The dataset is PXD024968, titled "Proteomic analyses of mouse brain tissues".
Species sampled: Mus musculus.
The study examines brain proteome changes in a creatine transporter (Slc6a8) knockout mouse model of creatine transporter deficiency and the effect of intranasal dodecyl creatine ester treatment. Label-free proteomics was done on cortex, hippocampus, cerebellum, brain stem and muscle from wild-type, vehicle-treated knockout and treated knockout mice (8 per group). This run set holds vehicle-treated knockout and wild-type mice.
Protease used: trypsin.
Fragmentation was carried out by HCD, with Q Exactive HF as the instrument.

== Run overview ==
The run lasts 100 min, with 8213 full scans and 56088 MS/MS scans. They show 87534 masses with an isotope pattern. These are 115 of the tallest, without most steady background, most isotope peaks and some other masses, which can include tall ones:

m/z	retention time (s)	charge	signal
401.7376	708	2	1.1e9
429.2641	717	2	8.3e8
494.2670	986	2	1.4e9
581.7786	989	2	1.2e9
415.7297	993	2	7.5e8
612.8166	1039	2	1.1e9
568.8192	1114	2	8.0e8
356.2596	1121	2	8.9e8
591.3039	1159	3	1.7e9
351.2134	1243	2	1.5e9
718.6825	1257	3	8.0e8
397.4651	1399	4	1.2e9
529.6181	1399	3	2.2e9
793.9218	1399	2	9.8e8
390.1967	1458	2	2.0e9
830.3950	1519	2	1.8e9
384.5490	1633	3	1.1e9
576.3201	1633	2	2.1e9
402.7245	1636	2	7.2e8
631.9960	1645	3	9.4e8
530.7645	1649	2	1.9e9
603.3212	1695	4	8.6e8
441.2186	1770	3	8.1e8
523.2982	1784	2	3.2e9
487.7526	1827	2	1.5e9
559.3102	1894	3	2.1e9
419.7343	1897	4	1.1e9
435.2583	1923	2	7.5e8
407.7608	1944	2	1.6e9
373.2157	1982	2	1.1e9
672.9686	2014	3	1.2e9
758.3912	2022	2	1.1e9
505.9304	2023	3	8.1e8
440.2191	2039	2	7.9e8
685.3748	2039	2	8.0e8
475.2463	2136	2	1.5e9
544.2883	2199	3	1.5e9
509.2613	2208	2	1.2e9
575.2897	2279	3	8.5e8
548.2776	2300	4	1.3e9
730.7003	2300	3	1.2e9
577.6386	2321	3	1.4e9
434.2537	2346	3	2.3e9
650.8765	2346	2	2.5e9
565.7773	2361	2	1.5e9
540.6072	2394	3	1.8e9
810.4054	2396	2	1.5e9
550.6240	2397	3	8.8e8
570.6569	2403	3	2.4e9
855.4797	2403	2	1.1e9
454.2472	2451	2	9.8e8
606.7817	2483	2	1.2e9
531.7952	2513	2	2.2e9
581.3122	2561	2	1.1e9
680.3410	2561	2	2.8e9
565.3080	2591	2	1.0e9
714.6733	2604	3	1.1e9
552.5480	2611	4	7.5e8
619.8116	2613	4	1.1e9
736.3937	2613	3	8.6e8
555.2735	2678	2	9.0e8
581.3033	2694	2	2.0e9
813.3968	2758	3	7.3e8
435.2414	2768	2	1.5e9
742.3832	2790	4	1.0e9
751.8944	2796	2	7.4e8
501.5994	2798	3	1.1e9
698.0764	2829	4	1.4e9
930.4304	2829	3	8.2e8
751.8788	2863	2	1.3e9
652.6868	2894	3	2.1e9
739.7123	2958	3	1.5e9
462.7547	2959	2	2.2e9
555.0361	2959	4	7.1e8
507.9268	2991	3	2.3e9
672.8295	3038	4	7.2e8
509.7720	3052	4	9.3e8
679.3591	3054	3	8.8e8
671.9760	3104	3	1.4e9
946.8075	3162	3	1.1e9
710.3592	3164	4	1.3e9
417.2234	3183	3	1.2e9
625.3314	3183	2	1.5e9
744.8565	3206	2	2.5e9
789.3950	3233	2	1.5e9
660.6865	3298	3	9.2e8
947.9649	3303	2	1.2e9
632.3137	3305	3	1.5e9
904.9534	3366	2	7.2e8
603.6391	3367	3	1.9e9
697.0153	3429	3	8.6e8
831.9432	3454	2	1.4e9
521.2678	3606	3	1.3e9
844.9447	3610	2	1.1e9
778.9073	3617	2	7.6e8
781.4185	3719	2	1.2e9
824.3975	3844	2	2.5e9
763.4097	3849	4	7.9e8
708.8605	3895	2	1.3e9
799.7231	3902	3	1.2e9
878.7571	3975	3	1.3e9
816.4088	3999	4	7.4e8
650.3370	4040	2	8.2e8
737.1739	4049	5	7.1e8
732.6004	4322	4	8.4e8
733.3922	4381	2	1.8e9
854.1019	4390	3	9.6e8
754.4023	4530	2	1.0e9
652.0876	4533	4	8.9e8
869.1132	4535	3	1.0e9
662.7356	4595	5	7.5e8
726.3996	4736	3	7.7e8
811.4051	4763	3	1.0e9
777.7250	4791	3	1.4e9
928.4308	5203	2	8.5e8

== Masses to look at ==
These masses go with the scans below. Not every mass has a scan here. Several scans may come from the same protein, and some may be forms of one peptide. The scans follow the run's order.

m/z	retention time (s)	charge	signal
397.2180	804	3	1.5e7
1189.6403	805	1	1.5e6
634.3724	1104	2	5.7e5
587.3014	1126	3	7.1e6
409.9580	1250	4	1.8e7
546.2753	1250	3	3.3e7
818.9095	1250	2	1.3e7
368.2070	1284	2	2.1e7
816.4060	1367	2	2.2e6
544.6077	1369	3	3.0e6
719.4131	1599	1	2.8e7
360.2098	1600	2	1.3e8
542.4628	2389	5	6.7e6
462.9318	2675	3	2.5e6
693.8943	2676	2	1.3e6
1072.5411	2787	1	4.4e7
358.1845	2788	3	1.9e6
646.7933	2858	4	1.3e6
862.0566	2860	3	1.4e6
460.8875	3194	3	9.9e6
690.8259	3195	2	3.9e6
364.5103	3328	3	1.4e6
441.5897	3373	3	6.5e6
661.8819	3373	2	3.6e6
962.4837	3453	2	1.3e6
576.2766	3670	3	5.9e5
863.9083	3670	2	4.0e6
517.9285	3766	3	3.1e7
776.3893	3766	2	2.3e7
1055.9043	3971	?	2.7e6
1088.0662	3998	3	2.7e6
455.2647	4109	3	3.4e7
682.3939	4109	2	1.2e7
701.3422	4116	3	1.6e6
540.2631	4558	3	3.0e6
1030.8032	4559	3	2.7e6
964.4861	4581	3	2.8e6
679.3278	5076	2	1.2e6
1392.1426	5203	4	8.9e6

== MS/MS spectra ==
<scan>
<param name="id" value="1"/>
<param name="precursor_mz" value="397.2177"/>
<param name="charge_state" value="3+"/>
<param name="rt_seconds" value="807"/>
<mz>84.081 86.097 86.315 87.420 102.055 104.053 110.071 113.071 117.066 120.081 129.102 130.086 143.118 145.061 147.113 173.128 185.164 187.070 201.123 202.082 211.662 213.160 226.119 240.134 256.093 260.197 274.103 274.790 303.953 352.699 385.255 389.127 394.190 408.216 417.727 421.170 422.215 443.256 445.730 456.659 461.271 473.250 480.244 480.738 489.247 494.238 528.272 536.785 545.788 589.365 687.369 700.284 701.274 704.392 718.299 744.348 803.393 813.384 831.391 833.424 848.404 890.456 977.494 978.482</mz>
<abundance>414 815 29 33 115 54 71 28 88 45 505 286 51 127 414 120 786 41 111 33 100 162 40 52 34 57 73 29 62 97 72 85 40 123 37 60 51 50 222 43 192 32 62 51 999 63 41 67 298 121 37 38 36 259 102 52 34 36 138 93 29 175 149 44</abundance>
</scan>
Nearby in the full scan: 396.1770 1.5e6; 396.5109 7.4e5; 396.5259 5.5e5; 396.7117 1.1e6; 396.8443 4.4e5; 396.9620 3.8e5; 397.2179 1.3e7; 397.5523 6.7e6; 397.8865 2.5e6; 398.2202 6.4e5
Proposed sequence: VLSGEDKSNIK
Chance of being right: 99%
Protein: Alpha globin 1 (Hba-a1, Q91VB8)
Explained peaks:
  84.081 Imm-K-17
  86.097 Imm-L/I
  102.055 Imm-E
  117.066 internal SG-28
  129.102 y1-18
  130.086 y1-17
  145.061 internal SG
  147.113 y1
  173.128 internal LS-28
  185.164 a2
  187.070 internal GE
  201.123 internal LS
  202.082 internal SN
  213.160 b2
  256.093 internal SGE-18
  260.197 y2
  274.103 internal SGE
  352.699 y6^2
  389.127 internal SGED
  408.216 y7-18^2
  443.256 y4-18
  445.730 y8^2
  461.271 y4
  480.244 y9-18^2
  480.738 y9-17^2
  489.247 y9^2
  536.785 y10-18^2
  545.788 y10^2
  589.365 y5
  687.369 y6-17
  704.392 y6
  890.456 y8
  977.494 y9

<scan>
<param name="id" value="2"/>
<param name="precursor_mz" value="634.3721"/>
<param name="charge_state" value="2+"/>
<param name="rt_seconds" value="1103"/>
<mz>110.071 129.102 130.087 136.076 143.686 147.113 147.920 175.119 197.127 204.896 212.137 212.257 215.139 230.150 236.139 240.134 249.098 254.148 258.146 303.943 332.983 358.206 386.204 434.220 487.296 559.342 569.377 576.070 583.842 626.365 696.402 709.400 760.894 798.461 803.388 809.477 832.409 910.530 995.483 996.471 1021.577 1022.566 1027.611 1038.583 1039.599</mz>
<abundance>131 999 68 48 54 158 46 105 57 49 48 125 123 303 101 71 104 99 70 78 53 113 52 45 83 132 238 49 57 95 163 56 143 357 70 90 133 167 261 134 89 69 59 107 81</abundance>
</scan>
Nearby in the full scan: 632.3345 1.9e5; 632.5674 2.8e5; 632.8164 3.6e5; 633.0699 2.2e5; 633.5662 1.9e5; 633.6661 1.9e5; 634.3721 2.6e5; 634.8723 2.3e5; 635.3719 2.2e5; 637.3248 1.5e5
Proposed sequence: TKQTIHGILEK
Chance of being right: 99%
Protein: Fructose-2,6-bisphosphatase TIGAR (Tigar, Q8BZA9)
Explained peaks:
  110.071 Imm-H
  129.102 y1-18
  130.087 y1-17
  147.113 y1
  212.137 b2-18
  230.150 b2
  258.146 y2-18
  358.206 b3
  559.342 y5
  583.842 y10^2
  696.402 y6
  709.400 b6
  809.477 y7
  910.530 y8
  1021.577 y9-17
  1038.583 y9

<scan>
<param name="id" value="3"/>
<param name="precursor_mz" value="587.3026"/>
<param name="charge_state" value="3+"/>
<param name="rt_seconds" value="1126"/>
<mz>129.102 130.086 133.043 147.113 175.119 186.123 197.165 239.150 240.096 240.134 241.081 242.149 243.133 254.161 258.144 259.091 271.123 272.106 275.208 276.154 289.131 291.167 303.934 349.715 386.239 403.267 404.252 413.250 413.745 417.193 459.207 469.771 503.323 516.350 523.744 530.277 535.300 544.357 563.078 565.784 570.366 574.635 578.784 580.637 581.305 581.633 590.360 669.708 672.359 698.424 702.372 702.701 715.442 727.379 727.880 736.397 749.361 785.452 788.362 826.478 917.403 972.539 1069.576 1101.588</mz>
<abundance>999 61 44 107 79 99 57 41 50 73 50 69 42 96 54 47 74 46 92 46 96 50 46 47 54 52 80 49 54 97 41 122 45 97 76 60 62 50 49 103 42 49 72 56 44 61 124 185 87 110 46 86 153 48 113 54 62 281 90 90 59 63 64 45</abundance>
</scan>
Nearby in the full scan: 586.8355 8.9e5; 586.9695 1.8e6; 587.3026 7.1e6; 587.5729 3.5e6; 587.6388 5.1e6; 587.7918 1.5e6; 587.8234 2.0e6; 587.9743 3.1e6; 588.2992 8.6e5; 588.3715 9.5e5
Proposed sequence: C(+57.02)KQLEEEQQALQKK
Chance of being right: 99%
Protein: Tropomyosin beta chain (Tpm2, P58774)
Explained peaks:
  129.102 y1-18
  130.086 y1-17
  133.043 a1
  147.113 y1
  271.123 b2-18
  272.106 b2-17
  275.208 y2
  289.131 b2
  349.715 y6-17^2
  386.239 y3-17
  403.267 y3
  413.745 y7-17^2
  417.193 b3
  459.207 b7^2
  516.350 y4
  530.277 b4
  570.366 y5-17
  581.305 p-18^3
  581.633 p-17^3
  672.359 y11^2
  698.424 y6-17
  715.442 y6
  727.379 y12-18^2
  727.880 y12-17^2
  736.397 y12^2
  788.362 b6
  826.478 y7-17
  917.403 b7
  972.539 y8
  1101.588 y9

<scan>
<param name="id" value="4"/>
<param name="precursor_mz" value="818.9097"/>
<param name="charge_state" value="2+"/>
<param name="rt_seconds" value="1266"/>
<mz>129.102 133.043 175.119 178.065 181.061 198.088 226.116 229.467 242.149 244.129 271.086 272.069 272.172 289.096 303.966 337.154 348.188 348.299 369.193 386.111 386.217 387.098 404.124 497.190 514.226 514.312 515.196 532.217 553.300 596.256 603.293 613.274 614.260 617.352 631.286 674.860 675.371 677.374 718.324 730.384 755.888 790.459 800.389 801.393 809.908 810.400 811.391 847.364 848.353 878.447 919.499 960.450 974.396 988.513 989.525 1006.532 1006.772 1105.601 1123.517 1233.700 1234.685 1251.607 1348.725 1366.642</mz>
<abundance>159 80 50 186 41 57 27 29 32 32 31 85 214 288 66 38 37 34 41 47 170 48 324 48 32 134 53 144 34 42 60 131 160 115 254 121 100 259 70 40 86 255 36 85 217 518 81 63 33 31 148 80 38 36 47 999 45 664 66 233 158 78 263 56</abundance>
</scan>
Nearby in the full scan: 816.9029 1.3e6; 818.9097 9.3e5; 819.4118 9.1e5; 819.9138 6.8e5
Proposed sequence: C(+57.02)QDKVSELYKNPR
Chance of being right: 99%
Protein: Glycogen phosphorylase, muscle form (Pygm, Q9WUB3)
Explained peaks:
  133.043 a1
  175.119 y1
  244.129 internal DK
  271.086 b2-18
  272.069 b2-17
  272.172 y2
  289.096 b2
  369.193 y3-17
  386.111 b3-18
  386.217 y3
  387.098 b3-17
  404.124 b3
  514.312 y4
  515.196 b4-17
  532.217 b4
  553.300 y9^2
  603.293 a5
  613.274 b5-18
  614.260 b5-17
  617.352 y10^2
  631.286 b5
  674.860 y11^2
  677.374 y5
  718.324 b6
  730.384 y12-17^2
  790.459 y6
  809.908 p-18^2
  810.400 p-17^2
  847.364 b7
  919.499 y7
  960.450 b8
  988.513 y8-18
  1006.532 y8
  1105.601 y9
  1123.517 b9
  1233.700 y10
  1251.607 b10
  1348.725 y11

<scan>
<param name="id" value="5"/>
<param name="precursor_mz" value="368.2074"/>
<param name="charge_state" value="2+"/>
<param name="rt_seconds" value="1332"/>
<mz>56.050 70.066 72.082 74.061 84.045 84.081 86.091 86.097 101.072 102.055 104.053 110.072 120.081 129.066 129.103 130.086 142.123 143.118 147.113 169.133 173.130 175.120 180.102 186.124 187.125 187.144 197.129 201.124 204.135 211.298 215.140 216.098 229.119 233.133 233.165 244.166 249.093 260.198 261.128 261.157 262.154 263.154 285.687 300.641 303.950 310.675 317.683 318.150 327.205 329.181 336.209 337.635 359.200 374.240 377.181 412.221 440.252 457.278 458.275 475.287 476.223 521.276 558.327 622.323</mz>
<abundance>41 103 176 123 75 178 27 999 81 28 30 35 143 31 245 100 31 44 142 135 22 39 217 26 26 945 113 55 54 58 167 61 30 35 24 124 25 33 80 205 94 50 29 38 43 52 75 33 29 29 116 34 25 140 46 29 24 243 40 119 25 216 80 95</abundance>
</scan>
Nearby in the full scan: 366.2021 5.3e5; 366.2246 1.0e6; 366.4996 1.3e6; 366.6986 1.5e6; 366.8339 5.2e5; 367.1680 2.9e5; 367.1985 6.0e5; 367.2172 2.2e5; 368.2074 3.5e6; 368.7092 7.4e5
Proposed sequence: TIM(+15.99)IGGK
Chance of being right: 99%
Protein: Glycogen phosphorylase, muscle form (Pygm, Q9WUB3)
Explained peaks:
  74.061 a1
  84.081 Imm-K-17
  86.097 Imm-L/I
  104.053 Imm-M
  129.103 y1-18
  130.086 y1-17
  147.113 y1
  186.124 y2-18
  187.144 a2
  197.129 b2-18
  204.135 y2
  215.140 b2
  233.133 internal IM(+15.99)-28
  261.128 internal IM(+15.99)
  261.157 y3
  285.687 y6-64^2
  317.683 y6^2
  318.150 internal M(+15.99)IG
  336.209 p-64^2
  359.200 p-18^2
  374.240 y4
  457.278 y5-64
  521.276 y5

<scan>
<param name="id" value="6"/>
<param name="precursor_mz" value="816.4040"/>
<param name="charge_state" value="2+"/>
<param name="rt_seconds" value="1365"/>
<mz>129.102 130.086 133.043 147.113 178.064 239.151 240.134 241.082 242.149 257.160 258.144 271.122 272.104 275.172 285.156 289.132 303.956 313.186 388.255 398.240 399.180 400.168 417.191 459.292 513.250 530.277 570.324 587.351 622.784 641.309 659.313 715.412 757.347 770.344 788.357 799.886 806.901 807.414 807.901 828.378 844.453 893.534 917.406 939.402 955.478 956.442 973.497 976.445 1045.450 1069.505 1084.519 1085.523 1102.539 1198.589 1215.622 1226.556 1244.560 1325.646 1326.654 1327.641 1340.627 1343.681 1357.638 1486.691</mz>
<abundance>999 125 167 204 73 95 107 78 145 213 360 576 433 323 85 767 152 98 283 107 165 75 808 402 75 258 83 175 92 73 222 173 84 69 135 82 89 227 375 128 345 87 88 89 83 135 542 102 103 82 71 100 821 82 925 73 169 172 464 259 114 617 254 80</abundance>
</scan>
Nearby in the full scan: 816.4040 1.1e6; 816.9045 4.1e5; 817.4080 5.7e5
Relative to scan 3, this peptide measures about 128.09 Da lighter. The peaks in common include scan 3's b2, b3, b4, b6, b7 and y1. Shifted by that mass: scan 3's y3 to 275.172 (y2 here), y4 to 388.255 (y3 here), y6 to 587.351 (y5 here), y8 to 844.453 (y7 here), y9 to 973.497 (y8 here).
Proposed sequence: C(+57.02)KQLEEEQQALQK
Chance of being right: 99%
Protein: Tropomyosin beta chain (Tpm2, P58774)
Explained peaks:
  129.102 y1-18
  130.086 y1-17
  133.043 a1
  147.113 y1
  242.149 internal QL
  257.160 y2-18
  258.144 y2-17
  271.122 b2-18
  272.104 b2-17
  275.172 y2
  289.132 b2
  313.186 internal QAL
  388.255 y3
  399.180 b3-18
  400.168 b3-17
  417.191 b3
  459.292 y4
  513.250 b4-17
  530.277 b4
  570.324 y5-17
  587.351 y5
  622.784 b10^2
  641.309 b5-18
  659.313 b5
  715.412 y6
  770.344 b6-18
  788.357 b6
  807.901 p-17^2
  844.453 y7
  917.406 b7
  955.478 y8-18
  973.497 y8
  1084.519 y9-18
  1102.539 y9
  1198.589 y10-17
  1215.622 y10
  1226.556 b10-18
  1244.560 b10
  1326.654 y11-17
  1340.627 b11-17
  1343.681 y11
  1357.638 b11

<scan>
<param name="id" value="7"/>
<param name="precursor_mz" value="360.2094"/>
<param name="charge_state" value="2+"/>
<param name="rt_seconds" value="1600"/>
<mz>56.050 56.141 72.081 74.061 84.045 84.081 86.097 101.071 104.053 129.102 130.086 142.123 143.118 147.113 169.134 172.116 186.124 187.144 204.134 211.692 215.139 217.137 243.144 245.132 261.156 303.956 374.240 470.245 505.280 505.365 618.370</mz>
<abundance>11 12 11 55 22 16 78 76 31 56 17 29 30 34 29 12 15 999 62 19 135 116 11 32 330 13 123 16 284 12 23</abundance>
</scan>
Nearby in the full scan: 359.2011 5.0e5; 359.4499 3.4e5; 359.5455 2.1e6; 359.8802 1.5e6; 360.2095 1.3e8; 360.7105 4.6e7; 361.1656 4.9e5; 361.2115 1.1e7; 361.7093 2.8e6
Compared with scan 5, this peptide measures about 16.00 Da lighter. Shared peaks include that scan's b2, y1, y2, y3 and y4. Shifted by that mass: that scan's y5 to 505.280.
Proposed sequence: TIMIGGK
Chance of being right: 99%
Protein: Glycogen phosphorylase, muscle form (Pygm, Q9WUB3)
Explained peaks:
  74.061 a1
  84.081 Imm-K-17
  86.097 Imm-L/I
  104.053 Imm-M
  129.102 y1-18
  130.086 y1-17
  147.113 y1
  186.124 y2-18
  187.144 a2
  204.134 y2
  215.139 b2
  217.137 internal IM-28
  243.144 y3-18
  245.132 internal IM
  261.156 y3
  374.240 y4
  505.280 y5
  618.370 y6

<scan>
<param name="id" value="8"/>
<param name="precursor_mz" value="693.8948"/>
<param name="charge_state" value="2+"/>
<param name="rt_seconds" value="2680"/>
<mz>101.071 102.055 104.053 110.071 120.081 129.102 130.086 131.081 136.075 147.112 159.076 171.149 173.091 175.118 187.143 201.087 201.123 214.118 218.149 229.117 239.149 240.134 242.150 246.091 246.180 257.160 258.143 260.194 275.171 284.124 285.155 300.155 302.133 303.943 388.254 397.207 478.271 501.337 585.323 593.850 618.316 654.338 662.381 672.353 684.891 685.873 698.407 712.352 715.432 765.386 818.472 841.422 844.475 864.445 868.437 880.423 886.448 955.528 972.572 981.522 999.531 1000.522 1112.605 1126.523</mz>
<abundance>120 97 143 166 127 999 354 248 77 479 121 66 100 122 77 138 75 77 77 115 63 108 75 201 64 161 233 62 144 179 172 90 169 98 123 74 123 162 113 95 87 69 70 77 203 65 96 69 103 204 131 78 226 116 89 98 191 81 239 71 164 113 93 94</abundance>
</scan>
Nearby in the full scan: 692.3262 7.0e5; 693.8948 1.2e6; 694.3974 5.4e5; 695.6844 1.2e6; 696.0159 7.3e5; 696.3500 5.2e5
Proposed sequence: EATLKEVDILQK
Chance of being right: 99%
Protein: Phosphorylase b kinase gamma catalytic chain, skeletal muscle/heart isoform (Phkg1, P07934)
Explained peaks:
  101.071 Imm-Q
  102.055 a1
  129.102 y1-18
  130.086 y1-17
  147.112 y1
  173.091 a2
  201.087 b2
  242.150 internal LQ
  257.160 y2-18
  258.143 y2-17
  275.171 y2
  284.124 b3-18
  302.133 b3
  388.254 y3
  397.207 b4-18
  478.271 y8-17^2
  501.337 y4
  593.850 y10^2
  654.338 b6-18
  672.353 b6
  684.891 p-18^2
  698.407 y6-17
  715.432 y6
  844.475 y7
  868.437 b8-18
  886.448 b8
  972.572 y8
  981.522 b9-18
  999.531 b9
  1112.605 b10
Probably mixed in: IDAMHGVVGPYVK/2 at m/z 693.36, with b2 229.117, y2 246.180, b3 300.155, y6 662.381, y8 818.472, y9 955.528

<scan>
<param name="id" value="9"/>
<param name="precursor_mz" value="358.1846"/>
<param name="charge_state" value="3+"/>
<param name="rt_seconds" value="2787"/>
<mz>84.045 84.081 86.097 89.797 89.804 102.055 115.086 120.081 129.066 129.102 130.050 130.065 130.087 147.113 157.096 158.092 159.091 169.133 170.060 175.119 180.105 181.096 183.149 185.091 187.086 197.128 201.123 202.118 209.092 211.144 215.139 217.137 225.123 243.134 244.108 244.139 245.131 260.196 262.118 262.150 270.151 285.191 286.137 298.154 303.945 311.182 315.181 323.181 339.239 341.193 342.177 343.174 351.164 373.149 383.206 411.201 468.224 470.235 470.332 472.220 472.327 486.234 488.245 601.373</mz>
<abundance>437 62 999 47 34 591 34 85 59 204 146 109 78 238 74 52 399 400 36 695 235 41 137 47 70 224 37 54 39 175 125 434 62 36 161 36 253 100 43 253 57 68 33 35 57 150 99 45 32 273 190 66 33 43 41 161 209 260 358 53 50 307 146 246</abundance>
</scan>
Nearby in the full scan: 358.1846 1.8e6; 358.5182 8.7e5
Proposed sequence: EIWGVEPSR
Chance of being right: 99%
Protein: Glycogen phosphorylase, muscle form (Pygm, Q9WUB3)
Explained peaks:
  84.045 Imm-E-18
  86.097 Imm-L/I
  102.055 a1
  129.102 internal GV-28
  157.096 internal GV
  158.092 y1-17
  159.091 Imm-W
  175.119 y1
  180.105 y3^2
  185.091 internal PS
  215.139 a2
  225.123 b2-18
  243.134 b2
  244.108 internal WG
  244.139 y2-18
  262.150 y2
  286.137 internal GVE
  341.193 y3-18
  342.177 y3-17
  343.174 internal WGV
  411.201 b3-18
  468.224 b4-18
  470.235 y4-18
  472.220 internal WGVE
  486.234 b4
  488.245 y4

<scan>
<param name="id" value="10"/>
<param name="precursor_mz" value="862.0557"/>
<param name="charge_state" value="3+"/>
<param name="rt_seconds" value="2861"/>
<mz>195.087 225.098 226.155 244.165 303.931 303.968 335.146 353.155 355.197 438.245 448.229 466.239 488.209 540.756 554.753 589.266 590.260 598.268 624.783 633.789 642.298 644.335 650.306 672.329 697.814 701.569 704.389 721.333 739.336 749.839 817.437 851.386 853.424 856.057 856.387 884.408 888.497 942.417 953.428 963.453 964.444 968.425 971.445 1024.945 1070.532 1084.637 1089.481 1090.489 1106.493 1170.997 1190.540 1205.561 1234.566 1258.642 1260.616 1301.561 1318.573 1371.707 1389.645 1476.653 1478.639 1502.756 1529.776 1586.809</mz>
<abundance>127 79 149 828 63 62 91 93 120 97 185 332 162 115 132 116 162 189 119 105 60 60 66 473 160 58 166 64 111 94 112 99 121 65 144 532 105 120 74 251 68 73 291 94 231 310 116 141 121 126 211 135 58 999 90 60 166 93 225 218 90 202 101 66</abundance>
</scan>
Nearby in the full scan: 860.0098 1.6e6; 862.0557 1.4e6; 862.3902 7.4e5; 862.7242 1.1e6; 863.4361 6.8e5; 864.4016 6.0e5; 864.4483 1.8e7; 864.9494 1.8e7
Proposed sequence: TRDDALPDSHSAQTFYENYEPK
Chance of being right: 99%
Protein: Phosphorylase b kinase gamma catalytic chain, skeletal muscle/heart isoform (Phkg1, P07934)
Explained peaks:
  225.098 internal SH
  226.155 y2-18
  244.165 y2
  355.197 y3-18
  488.209 b4
  554.753 b10^2
  589.266 b11-18^2
  598.268 b11^2
  624.783 b12-18^2
  633.789 b12^2
  644.335 a6
  650.306 y5
  672.329 b6
  697.814 b13^2
  739.336 b14-18^2
  856.057 p-18^3
  856.387 p-17^3
  884.408 b8
  942.417 y7
  953.428 b9-18
  971.445 b9
  1024.945 b18^2
  1089.481 y8
  1090.489 b10-18
  1106.493 b19^2
  1170.997 b20^2
  1190.540 y9
  1301.561 y10-17
  1318.573 y10
  1389.645 y11
  1476.653 y12
  1478.639 b14-17

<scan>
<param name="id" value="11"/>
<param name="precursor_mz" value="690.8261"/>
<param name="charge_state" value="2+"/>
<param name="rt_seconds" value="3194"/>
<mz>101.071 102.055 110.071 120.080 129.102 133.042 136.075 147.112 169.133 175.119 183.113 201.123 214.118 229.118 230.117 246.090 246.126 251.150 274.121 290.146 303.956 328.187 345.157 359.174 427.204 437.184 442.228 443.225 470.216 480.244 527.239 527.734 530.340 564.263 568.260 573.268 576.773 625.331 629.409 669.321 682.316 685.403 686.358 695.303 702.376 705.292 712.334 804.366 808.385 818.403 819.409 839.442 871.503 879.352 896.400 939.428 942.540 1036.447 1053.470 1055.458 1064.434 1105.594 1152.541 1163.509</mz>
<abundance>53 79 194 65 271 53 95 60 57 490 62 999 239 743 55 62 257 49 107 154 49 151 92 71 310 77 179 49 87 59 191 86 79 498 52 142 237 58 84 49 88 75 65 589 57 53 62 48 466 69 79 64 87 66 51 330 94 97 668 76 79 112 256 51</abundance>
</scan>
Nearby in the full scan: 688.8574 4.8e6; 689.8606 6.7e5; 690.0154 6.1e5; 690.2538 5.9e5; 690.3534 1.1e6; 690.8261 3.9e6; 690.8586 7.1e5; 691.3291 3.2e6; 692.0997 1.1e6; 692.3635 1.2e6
Proposed sequence: DIVNMLMHHDR
Chance of being right: 99%
Protein: Glycogen phosphorylase, muscle form (Pygm, Q9WUB3)
Explained peaks:
  110.071 Imm-H
  175.119 y1
  201.123 a2
  214.118 internal VN
  229.118 b2
  246.090 internal NM
  290.146 y2
  328.187 b3
  345.157 internal VNM
  359.174 internal NML
  427.204 y3
  442.228 b4
  470.216 y7^2
  527.239 y8^2
  564.263 y4
  568.260 y9-17^2
  573.268 b5
  576.773 y9^2
  669.321 b6-17
  682.316 p-17^2
  686.358 b6
  695.303 y5
  808.385 y6
  939.428 y7
  1036.447 y8-17
  1053.470 y8
  1152.541 y9
Probably mixed in: C(+57.02)LYASVLTAQPR/2 at m/z 689.86, with b2 274.121, b3 437.184, y8 871.503, y9 942.540, y10 1105.594

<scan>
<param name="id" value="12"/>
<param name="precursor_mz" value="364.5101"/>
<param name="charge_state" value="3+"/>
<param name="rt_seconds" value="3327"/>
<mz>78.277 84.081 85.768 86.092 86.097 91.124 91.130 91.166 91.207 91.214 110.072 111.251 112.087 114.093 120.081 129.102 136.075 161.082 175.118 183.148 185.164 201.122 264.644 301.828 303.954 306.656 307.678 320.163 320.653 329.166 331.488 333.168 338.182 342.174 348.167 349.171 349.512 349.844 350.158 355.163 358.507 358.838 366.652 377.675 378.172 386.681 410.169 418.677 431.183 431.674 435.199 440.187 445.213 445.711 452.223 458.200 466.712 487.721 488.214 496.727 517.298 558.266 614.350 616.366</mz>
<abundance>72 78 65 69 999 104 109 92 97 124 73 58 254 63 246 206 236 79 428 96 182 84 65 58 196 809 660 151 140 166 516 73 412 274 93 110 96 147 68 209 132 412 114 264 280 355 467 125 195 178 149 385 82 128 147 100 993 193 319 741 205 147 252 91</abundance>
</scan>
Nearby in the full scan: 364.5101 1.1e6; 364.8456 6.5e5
Proposed sequence: VIFLENYR plus a calcium ion in place of two protons (+37.947 Da), site not determined
Chance of being right: 90%
Protein: Glycogen phosphorylase, muscle form (Pygm, Q9WUB3) (or a close relative)
Explained peaks:
  86.097 Imm-L/I
  112.087 Imm-R-17
  120.081 Imm-F
  136.075 Imm-Y
  161.082 y2-17^2
  175.118 y1
  185.164 a2
  331.488 y7^3
  338.182 y2
  358.507 p-18^3
  358.838 p-17^3
  366.652 y5^2
  431.183 y6-18^2
  431.674 y6-17^2
  435.199 y3-17
  440.187 y6^2
  452.223 y3
  487.721 y7-18^2
  488.214 y7-17^2
  496.727 y7^2

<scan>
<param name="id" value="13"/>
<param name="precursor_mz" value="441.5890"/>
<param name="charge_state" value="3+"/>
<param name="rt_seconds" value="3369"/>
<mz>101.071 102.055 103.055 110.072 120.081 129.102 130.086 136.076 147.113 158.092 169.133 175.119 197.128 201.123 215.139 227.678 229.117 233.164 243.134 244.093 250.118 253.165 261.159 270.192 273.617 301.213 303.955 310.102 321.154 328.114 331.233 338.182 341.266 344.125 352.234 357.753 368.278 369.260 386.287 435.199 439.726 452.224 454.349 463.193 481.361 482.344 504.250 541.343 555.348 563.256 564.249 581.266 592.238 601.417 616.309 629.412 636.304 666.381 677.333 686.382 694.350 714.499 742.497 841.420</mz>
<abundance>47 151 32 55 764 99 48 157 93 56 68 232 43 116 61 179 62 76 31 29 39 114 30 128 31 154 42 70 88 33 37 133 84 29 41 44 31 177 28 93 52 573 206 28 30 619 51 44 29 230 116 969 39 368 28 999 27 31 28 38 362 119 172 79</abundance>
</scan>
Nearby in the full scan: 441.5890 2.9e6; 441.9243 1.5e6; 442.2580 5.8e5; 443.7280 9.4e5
Compared with scan 12, this peptide measures about 231.24 Da heavier. The peaks in common include that scan's y1, y2 and y3.
Proposed sequence: LRVIFLENYR
Chance of being right: 99%
Protein: Glycogen phosphorylase, muscle form (Pygm, Q9WUB3) (or a close relative)
Explained peaks:
  102.055 Imm-E
  120.081 Imm-F
  136.076 Imm-Y
  158.092 y1-17
  175.119 y1
  215.139 internal LE-28
  233.164 b4-17^2
  243.134 internal LE
  244.093 internal EN
  253.165 b2-17
  261.159 internal IF
  270.192 b2
  321.154 y2-17
  338.182 y2
  341.266 a3
  352.234 b3-17
  369.260 b3
  435.199 y3-17
  452.224 y3
  454.349 a4
  482.344 b4
  563.256 y4-18
  581.266 y4
  601.417 a5
  629.412 b5
  694.350 y5
  714.499 a6
  742.497 b6
  841.420 y6

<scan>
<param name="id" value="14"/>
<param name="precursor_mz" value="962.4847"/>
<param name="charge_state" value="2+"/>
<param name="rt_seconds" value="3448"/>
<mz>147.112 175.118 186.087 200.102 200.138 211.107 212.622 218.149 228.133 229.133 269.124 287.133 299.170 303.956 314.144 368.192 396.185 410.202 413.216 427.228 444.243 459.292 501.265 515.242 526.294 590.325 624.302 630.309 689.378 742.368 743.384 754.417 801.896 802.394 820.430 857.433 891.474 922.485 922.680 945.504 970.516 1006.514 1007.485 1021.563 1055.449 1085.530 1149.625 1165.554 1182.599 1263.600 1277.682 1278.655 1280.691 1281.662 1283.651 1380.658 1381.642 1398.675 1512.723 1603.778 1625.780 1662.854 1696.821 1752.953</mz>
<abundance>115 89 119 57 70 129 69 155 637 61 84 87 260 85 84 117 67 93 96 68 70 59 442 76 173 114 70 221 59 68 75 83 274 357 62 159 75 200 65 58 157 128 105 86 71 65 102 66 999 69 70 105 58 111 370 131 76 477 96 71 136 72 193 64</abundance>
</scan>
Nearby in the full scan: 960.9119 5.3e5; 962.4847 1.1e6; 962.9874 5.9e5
Proposed sequence: VQANLDTPDINIEGPEAK
Chance of being right: 99%
Protein: AHNAK nucleoprotein (Ahnak, E9Q616)
Explained peaks:
  147.112 y1
  186.087 internal AN
  200.102 internal QA
  200.138 a2
  211.107 b2-17
  218.149 y2
  228.133 b2
  299.170 b3
  314.144 internal QAN
  396.185 b4-17
  413.216 b4
  427.228 internal QANL
  444.243 y4
  501.265 y5
  526.294 b5
  624.302 b6-17
  630.309 y6
  742.368 b7
  743.384 y7
  857.433 y8
  970.516 y9
  1085.530 y10
  1165.554 y11-17
  1182.599 y11
  1283.651 y12
  1380.658 y13-18
  1381.642 y13-17
  1398.675 y13
  1625.780 y15
  1696.821 y16

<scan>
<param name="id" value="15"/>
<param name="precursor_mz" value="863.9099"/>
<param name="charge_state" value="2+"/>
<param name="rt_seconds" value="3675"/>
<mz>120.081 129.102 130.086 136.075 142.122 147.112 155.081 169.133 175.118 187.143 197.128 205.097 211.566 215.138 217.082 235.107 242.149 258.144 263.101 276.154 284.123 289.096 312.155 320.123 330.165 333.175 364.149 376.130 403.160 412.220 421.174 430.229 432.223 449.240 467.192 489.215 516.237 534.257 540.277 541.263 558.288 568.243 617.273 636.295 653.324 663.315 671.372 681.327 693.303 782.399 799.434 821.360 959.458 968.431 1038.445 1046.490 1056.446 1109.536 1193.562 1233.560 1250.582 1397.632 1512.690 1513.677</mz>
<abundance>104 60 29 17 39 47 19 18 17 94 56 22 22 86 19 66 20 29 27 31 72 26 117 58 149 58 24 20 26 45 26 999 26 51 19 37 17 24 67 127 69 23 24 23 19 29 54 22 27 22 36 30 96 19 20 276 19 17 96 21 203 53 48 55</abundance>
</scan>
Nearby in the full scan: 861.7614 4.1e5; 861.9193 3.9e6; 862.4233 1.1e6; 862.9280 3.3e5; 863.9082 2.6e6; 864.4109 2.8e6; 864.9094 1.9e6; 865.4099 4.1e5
Proposed sequence: LTDFGFSC(+57.02)QLQPGEK
Chance of being right: 99%
Protein: Phosphorylase b kinase gamma catalytic chain, skeletal muscle/heart isoform (Phkg1, P07934)
Explained peaks:
  120.081 Imm-F
  129.102 y1-18
  130.086 y1-17
  147.112 y1
  155.081 internal PG
  187.143 a2
  197.128 b2-18
  205.097 internal FG
  215.138 b2
  217.082 internal TD
  235.107 internal FS
  242.149 internal QL
  258.144 y2-18
  263.101 internal DF
  276.154 y2
  284.123 internal PGE
  289.096 internal C(+57.02)Q
  312.155 b3-18
  320.123 internal DFG
  330.165 b3
  333.175 y3
  364.149 internal TDF
  376.130 internal SC(+57.02)Q
  412.220 y4-18
  421.174 internal TDFG
  430.229 y4
  467.192 internal DFGF
  489.215 internal SC(+57.02)QL
  516.237 b5-18
  534.257 b5
  540.277 y5-18
  541.263 y5-17
  558.288 y5
  617.273 y11-17^2
  653.324 a6
  663.315 b6-18
  671.372 y6
  681.327 b6
  782.399 y7-17
  799.434 y7
  959.458 y8
  1038.445 b9-18
  1046.490 y9
  1056.446 b9
  1193.562 y10
  1233.560 y11-17
  1250.582 y11
  1397.632 y12
  1512.690 y13

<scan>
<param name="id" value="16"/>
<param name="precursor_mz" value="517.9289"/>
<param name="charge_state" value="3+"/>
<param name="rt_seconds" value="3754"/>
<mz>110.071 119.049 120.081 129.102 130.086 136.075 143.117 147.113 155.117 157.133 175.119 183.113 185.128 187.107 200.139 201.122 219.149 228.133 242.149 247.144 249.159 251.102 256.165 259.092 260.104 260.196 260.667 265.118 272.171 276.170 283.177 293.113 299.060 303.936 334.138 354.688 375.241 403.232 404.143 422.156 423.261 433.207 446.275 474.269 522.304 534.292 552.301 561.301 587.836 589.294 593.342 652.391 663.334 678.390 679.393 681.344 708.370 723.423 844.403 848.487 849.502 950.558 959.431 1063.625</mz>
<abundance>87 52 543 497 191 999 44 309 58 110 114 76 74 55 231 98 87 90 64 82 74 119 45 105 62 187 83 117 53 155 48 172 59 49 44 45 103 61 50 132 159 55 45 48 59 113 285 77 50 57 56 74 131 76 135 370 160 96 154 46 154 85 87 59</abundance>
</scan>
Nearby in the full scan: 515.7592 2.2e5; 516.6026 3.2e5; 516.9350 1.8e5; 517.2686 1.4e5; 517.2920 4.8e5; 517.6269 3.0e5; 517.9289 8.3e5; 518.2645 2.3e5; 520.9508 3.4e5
Proposed sequence: FKVFADYEEYIK
Chance of being right: 99%
Protein: Glycogen phosphorylase, muscle form (Pygm, Q9WUB3)
Explained peaks:
  120.081 Imm-F
  129.102 y1-18
  130.086 y1-17
  136.075 Imm-Y
  147.113 y1
  219.149 internal VF-28
  247.144 internal VF
  259.092 internal EE
  260.196 y2
  265.118 internal YE-28
  276.170 b2
  293.113 internal YE
  334.138 internal FAD
  354.688 b6^2
  375.241 b3
  404.143 internal YEE-18
  422.156 internal YEE
  423.261 y3
  433.207 internal VFAD
  446.275 internal KVFA
  522.304 b4
  534.292 y4-18
  552.301 y4
  593.342 b5
  663.334 y5-18
  681.344 y5
  708.370 b6
  844.403 y6
  959.431 y7

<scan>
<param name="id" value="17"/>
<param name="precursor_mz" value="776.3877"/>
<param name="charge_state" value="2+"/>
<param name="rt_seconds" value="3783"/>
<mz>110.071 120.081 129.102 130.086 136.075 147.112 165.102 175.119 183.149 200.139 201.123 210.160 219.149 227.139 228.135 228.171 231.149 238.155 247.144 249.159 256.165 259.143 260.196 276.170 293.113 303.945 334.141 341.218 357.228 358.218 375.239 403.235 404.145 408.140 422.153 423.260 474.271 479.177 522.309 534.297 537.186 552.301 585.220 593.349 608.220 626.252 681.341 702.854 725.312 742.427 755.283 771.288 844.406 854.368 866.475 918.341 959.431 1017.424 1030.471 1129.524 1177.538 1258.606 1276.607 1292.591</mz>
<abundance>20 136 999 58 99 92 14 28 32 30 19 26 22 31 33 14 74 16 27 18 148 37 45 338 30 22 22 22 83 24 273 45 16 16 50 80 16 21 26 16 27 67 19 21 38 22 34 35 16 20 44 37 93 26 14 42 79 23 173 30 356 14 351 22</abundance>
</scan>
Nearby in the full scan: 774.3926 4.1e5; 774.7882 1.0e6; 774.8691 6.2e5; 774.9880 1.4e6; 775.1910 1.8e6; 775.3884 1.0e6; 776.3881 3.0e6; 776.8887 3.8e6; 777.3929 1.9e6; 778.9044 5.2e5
The same neutral mass as scan 16, at another charge and at about the same time. The peaks in common include that scan's b5, y1, y2, y3, y4, y5, y6 and y7.
Proposed sequence: FKVFADYEEYIK
Chance of being right: 99%
Protein: Glycogen phosphorylase, muscle form (Pygm, Q9WUB3)
Explained peaks:
  120.081 Imm-F
  129.102 y1-18
  130.086 y1-17
  136.075 Imm-Y
  147.112 y1
  219.149 internal VF-28
  228.171 internal KV
  247.144 internal VF
  259.143 b2-17
  260.196 y2
  276.170 b2
  293.113 internal YE
  334.141 internal FAD
  357.228 b3-18
  375.239 b3
  404.145 internal YEE-18
  408.140 internal DYE
  422.153 internal YEE
  423.260 y3
  479.177 internal ADYE
  522.309 b4
  534.297 y4-18
  537.186 internal DYEE
  552.301 y4
  585.220 internal YEEY
  593.349 b5
  681.341 y5
  702.854 y11^2
  844.406 y6
  959.431 y7
  1030.471 y8
  1129.524 b9
  1177.538 y9
  1258.606 y10-18
  1276.607 y10
  1292.591 b10

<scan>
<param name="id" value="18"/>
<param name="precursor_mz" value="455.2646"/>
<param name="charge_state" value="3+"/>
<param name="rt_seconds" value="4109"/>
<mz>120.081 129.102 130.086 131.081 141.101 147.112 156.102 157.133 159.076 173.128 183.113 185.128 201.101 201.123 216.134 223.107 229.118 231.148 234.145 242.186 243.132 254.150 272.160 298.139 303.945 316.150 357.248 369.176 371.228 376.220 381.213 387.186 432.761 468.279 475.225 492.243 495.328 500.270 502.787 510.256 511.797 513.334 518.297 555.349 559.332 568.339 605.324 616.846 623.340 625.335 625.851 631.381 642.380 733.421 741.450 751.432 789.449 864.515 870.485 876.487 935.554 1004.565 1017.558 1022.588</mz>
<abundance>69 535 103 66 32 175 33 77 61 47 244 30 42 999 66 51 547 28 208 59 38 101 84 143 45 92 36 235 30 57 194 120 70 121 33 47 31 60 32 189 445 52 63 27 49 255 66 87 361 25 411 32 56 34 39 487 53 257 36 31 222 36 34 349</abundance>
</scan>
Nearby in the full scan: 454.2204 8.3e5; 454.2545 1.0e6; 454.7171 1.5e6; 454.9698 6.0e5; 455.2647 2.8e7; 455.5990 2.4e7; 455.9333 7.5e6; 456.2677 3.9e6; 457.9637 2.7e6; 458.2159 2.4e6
Proposed sequence: IDLSAIKIEFSK
Chance of being right: 99%
Protein: Myosin light chain 1/3, skeletal muscle isoform (Myl1, P05977)
Explained peaks:
  120.081 Imm-F
  129.102 y1-18
  130.086 y1-17
  131.081 internal SA-28
  147.112 y1
  157.133 internal AI-28
  159.076 internal SA
  185.128 internal AI
  201.123 a2
  216.134 y2-18
  229.118 b2
  234.145 y2
  242.186 internal IK
  243.132 internal IE
  254.150 internal LSA-18
  272.160 internal LSA
  298.139 internal DLS-18
  316.150 internal DLS
  371.228 b7^2
  376.220 y6^2
  381.213 y3
  387.186 internal DLSA
  432.761 y7^2
  468.279 y8^2
  492.243 y4-18
  500.270 b5
  502.787 y9-18^2
  510.256 y4
  511.797 y9^2
  518.297 internal KIEF
  559.332 y10-18^2
  568.339 y10^2
  605.324 y5-18
  616.846 y11-18^2
  623.340 y5
  625.851 y11^2
  733.421 y6-18
  741.450 b7
  751.432 y6
  864.515 y7
  935.554 y8
  1022.588 y9

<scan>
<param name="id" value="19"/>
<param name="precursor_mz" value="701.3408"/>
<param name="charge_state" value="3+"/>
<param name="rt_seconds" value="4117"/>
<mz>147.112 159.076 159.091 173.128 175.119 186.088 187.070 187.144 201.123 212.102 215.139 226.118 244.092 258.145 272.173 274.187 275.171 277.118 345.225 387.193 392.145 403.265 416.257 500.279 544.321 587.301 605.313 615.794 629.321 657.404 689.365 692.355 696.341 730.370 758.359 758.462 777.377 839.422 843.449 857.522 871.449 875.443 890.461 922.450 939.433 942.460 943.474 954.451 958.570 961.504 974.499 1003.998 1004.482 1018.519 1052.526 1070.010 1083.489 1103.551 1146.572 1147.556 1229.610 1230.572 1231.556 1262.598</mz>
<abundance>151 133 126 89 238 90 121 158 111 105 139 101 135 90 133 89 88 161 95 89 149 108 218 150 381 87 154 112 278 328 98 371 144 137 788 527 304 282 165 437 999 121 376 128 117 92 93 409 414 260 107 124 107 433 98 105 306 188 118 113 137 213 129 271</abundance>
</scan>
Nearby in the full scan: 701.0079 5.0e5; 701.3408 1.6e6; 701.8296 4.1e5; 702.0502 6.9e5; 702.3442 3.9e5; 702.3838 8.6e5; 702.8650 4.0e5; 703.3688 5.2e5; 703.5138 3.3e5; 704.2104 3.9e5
Proposed sequence: RTEIEEIFEDFSSDKQK picked at isotope +1
Chance of being right: 99%
Protein: 1-phosphatidylinositol 4,5-bisphosphate phosphodiesterase delta-4 (Plcd4, Q8K3R3)
Explained peaks:
  147.112 y1
  258.145 y2-17
  275.171 y2
  277.118 internal FE
  387.193 b3
  392.145 internal FED
  403.265 y3
  500.279 b4
  605.313 y5
  615.794 y10^2
  629.321 b5
  692.355 y6
  730.370 a6
  758.359 b6
  839.422 y7
  843.449 a7
  871.449 b7
  954.451 y8
  1018.519 b8
  1083.489 y9
  1147.556 b9
  1230.572 y10
  1262.598 b10

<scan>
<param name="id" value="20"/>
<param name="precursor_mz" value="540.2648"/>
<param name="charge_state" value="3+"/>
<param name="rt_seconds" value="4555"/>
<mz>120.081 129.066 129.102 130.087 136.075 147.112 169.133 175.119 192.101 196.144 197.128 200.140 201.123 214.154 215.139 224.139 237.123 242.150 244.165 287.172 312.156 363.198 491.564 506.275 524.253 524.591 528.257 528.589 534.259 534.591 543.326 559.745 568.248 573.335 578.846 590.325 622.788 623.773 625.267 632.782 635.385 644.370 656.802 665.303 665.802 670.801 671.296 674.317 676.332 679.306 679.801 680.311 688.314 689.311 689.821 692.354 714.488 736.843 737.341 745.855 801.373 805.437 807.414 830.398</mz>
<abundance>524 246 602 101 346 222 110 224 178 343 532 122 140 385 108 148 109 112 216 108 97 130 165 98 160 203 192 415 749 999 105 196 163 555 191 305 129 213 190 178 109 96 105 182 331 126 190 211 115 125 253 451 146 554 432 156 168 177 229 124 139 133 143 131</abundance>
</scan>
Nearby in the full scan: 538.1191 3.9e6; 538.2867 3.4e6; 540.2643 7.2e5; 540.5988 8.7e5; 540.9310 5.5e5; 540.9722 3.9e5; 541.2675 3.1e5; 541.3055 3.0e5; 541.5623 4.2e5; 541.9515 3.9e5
Proposed sequence: none found

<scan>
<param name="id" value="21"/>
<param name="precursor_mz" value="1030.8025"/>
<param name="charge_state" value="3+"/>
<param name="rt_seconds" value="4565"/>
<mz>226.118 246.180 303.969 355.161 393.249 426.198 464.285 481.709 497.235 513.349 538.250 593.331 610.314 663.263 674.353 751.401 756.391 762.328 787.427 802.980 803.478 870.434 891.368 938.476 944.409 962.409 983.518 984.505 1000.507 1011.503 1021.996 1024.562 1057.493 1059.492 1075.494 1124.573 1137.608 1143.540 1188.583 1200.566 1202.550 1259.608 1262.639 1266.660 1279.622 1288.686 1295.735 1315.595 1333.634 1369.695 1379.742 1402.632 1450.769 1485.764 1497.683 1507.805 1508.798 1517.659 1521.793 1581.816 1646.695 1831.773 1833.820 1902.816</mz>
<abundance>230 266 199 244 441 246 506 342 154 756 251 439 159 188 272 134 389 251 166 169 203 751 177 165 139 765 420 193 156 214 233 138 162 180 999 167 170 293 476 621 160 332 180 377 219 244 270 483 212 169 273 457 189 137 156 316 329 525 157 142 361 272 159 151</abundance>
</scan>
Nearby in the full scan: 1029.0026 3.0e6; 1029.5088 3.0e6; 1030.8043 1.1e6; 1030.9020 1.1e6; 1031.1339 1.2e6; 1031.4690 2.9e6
Proposed sequence: M(+15.99)KEEEVEALLAGQEDSN(+0.98)GC(+57.02)INYEAFVK
Chance of being right: 99%
Protein: Myosin light chain 1/3, skeletal muscle isoform (Myl1, P05977)
Explained peaks:
  246.180 y2
  393.249 y3
  464.285 y4
  481.709 b8^2
  538.250 b9^2
  593.331 y5
  663.263 b5
  756.391 y6
  762.328 b6
  870.434 y7
  891.368 b7
  944.409 b8-18
  962.409 b8
  983.518 y8
  1057.493 b9-18
  1075.494 b9
  1124.573 b10-64
  1143.540 y9
  1188.583 b10
  1200.566 y10
  1259.608 b11
  1315.595 y11
  1402.632 y12
  1517.659 y13
  1646.695 y14
  1831.773 y16
  1902.816 y17

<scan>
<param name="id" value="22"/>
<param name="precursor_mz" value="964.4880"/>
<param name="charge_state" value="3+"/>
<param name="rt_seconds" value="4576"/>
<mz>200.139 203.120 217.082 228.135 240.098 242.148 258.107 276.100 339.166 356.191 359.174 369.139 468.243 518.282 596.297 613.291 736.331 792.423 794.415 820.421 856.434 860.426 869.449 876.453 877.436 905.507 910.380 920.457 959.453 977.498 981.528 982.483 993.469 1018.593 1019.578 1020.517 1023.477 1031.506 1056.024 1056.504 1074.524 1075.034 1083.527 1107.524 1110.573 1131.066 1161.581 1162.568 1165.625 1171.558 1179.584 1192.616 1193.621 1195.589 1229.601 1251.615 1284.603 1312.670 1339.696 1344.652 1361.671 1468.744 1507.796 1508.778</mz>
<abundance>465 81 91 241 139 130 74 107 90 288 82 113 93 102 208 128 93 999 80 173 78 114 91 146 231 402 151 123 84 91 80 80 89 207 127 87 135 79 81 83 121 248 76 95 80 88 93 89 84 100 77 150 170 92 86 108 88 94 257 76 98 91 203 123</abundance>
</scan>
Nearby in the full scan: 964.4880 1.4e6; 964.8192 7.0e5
Proposed sequence: M(+15.99)QDTVNKLHQKEEQFNVLSSELEK picked at isotope +1
Chance of being right: 35%
Protein: CAP-Gly domain-containing linker protein 1 (Clip1, Q922J3), if the peptide is right
Explained peaks:
  276.100 b2
  518.282 y4
  1020.517 y17-18^2
  1083.527 b9
  1165.625 y10
  1251.615 b21^2
  1339.696 b11
  1468.744 b12

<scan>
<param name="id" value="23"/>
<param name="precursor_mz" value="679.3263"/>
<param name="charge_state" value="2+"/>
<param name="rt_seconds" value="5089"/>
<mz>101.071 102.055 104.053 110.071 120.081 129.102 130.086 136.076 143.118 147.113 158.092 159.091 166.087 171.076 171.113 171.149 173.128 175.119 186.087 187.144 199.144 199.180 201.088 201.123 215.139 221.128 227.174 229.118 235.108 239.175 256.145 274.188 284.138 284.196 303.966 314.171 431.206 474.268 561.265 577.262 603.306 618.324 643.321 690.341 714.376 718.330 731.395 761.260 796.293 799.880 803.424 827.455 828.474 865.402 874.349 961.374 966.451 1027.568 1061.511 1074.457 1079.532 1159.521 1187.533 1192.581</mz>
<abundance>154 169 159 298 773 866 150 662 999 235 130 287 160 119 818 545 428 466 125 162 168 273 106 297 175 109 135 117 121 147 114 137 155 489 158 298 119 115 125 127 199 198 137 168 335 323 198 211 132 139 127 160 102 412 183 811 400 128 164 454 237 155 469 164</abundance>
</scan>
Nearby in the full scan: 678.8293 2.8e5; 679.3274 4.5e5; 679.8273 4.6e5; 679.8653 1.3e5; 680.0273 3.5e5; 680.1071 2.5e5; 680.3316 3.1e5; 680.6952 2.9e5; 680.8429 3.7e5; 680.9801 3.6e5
Proposed sequence: AVLLSLAEEEDF + a sodium ion in place of a proton (+21.982 Da) (site open)
Chance of being right: 90%
Protein: Phosphorylase b kinase gamma catalytic chain, skeletal muscle/heart isoform (Phkg1, P07934)
Explained peaks:
  102.055 Imm-E
  120.081 Imm-F
  143.118 a2
  166.087 y1
  171.113 b2
  284.196 b3
  761.260 y6
  874.349 y7
  961.374 y8
  1074.457 y9
  1187.533 y10
  1192.581 b11

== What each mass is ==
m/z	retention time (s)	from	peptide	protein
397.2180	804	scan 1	VLSGEDKSNIK	Hba-a1
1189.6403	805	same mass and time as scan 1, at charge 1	VLSGEDKSNIK	Hba-a1
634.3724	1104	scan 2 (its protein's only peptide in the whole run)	TKQTIHGILEK	Tigar (rests on one peptide)
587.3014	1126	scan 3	C(+57.02)KQLEEEQQALQKK	Tpm2
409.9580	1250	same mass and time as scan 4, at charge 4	C(+57.02)QDKVSELYKNPR	Pygm
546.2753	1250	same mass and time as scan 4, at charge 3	C(+57.02)QDKVSELYKNPR	Pygm
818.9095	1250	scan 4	C(+57.02)QDKVSELYKNPR	Pygm
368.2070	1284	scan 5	TIM(+15.99)IGGK	Pygm
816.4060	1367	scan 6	C(+57.02)KQLEEEQQALQK	Tpm2
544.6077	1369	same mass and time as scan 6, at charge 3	C(+57.02)KQLEEEQQALQK	Tpm2
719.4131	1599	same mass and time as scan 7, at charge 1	TIMIGGK	Pygm
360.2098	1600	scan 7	TIMIGGK	Pygm
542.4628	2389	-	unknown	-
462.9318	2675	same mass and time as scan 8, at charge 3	EATLKEVDILQK	Phkg1
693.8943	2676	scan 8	EATLKEVDILQK	Phkg1
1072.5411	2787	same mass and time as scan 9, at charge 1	EIWGVEPSR	Pygm
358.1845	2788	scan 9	EIWGVEPSR	Pygm
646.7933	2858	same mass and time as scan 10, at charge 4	TRDDALPDSHSAQTFYENYEPK	Phkg1
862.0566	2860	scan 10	TRDDALPDSHSAQTFYENYEPK	Phkg1
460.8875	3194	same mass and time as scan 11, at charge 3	DIVNMLMHHDR	Pygm
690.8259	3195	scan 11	DIVNMLMHHDR	Pygm
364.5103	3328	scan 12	VIFLENYR and a calcium ion in place of two protons (+37.947 Da), position not fixed by the fragments	Pygm (or a close relative)
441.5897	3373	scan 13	LRVIFLENYR	Pygm (or a close relative)
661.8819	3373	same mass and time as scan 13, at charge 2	LRVIFLENYR	Pygm (or a close relative)
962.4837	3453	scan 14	VQANLDTPDINIEGPEAK	Ahnak
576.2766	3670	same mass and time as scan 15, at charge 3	LTDFGFSC(+57.02)QLQPGEK	Phkg1
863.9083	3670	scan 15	LTDFGFSC(+57.02)QLQPGEK	Phkg1
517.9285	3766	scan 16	FKVFADYEEYIK	Pygm
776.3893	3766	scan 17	FKVFADYEEYIK	Pygm
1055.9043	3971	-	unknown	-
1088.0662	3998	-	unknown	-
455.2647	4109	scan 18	IDLSAIKIEFSK	Myl1
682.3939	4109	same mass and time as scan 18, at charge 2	IDLSAIKIEFSK	Myl1
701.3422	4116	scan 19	RTEIEEIFEDFSSDKQK picked at isotope +1	Plcd4
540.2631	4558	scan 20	unknown	-
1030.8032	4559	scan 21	M(+15.99)KEEEVEALLAGQEDSN(+0.98)GC(+57.02)INYEAFVK	Myl1
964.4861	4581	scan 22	M(+15.99)QDTVNKLHQKEEQFNVLSSELEK picked at isotope +1 (only a guess)	Clip1, if the peptide is right
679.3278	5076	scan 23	AVLLSLAEEEDF plus a sodium ion in place of a proton (+21.982 Da), site not determined	Phkg1
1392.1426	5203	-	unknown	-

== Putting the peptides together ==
- Scans 3 and 6: 2 peptides of Tropomyosin beta chain (Tpm2, P58774). These scans cover residues 36-49 of its 284 residues.
- Scans 4, 5, 7, 9, 11, 12, 13, 16 and 17: 7 peptides of Glycogen phosphorylase, muscle form (Pygm, Q9WUB3). These scans cover residues 603-609, 641-650, 761-796 and 824-832 of its 842 residues. 2 of the peptides could also come from a close relative.
- Scans 8, 10, 15 and 23: 4 peptides of Phosphorylase b kinase gamma catalytic chain, skeletal muscle/heart isoform (Phkg1, P07934). These scans cover residues 2-23, 69-80, 166-180 and 377-388 of its 388 residues.
- Scans 18 and 21: 2 peptides of Myosin light chain 1/3, skeletal muscle isoform (Myl1, P05977). These scans cover residues 32-43 and 157-183 of its 188 residues.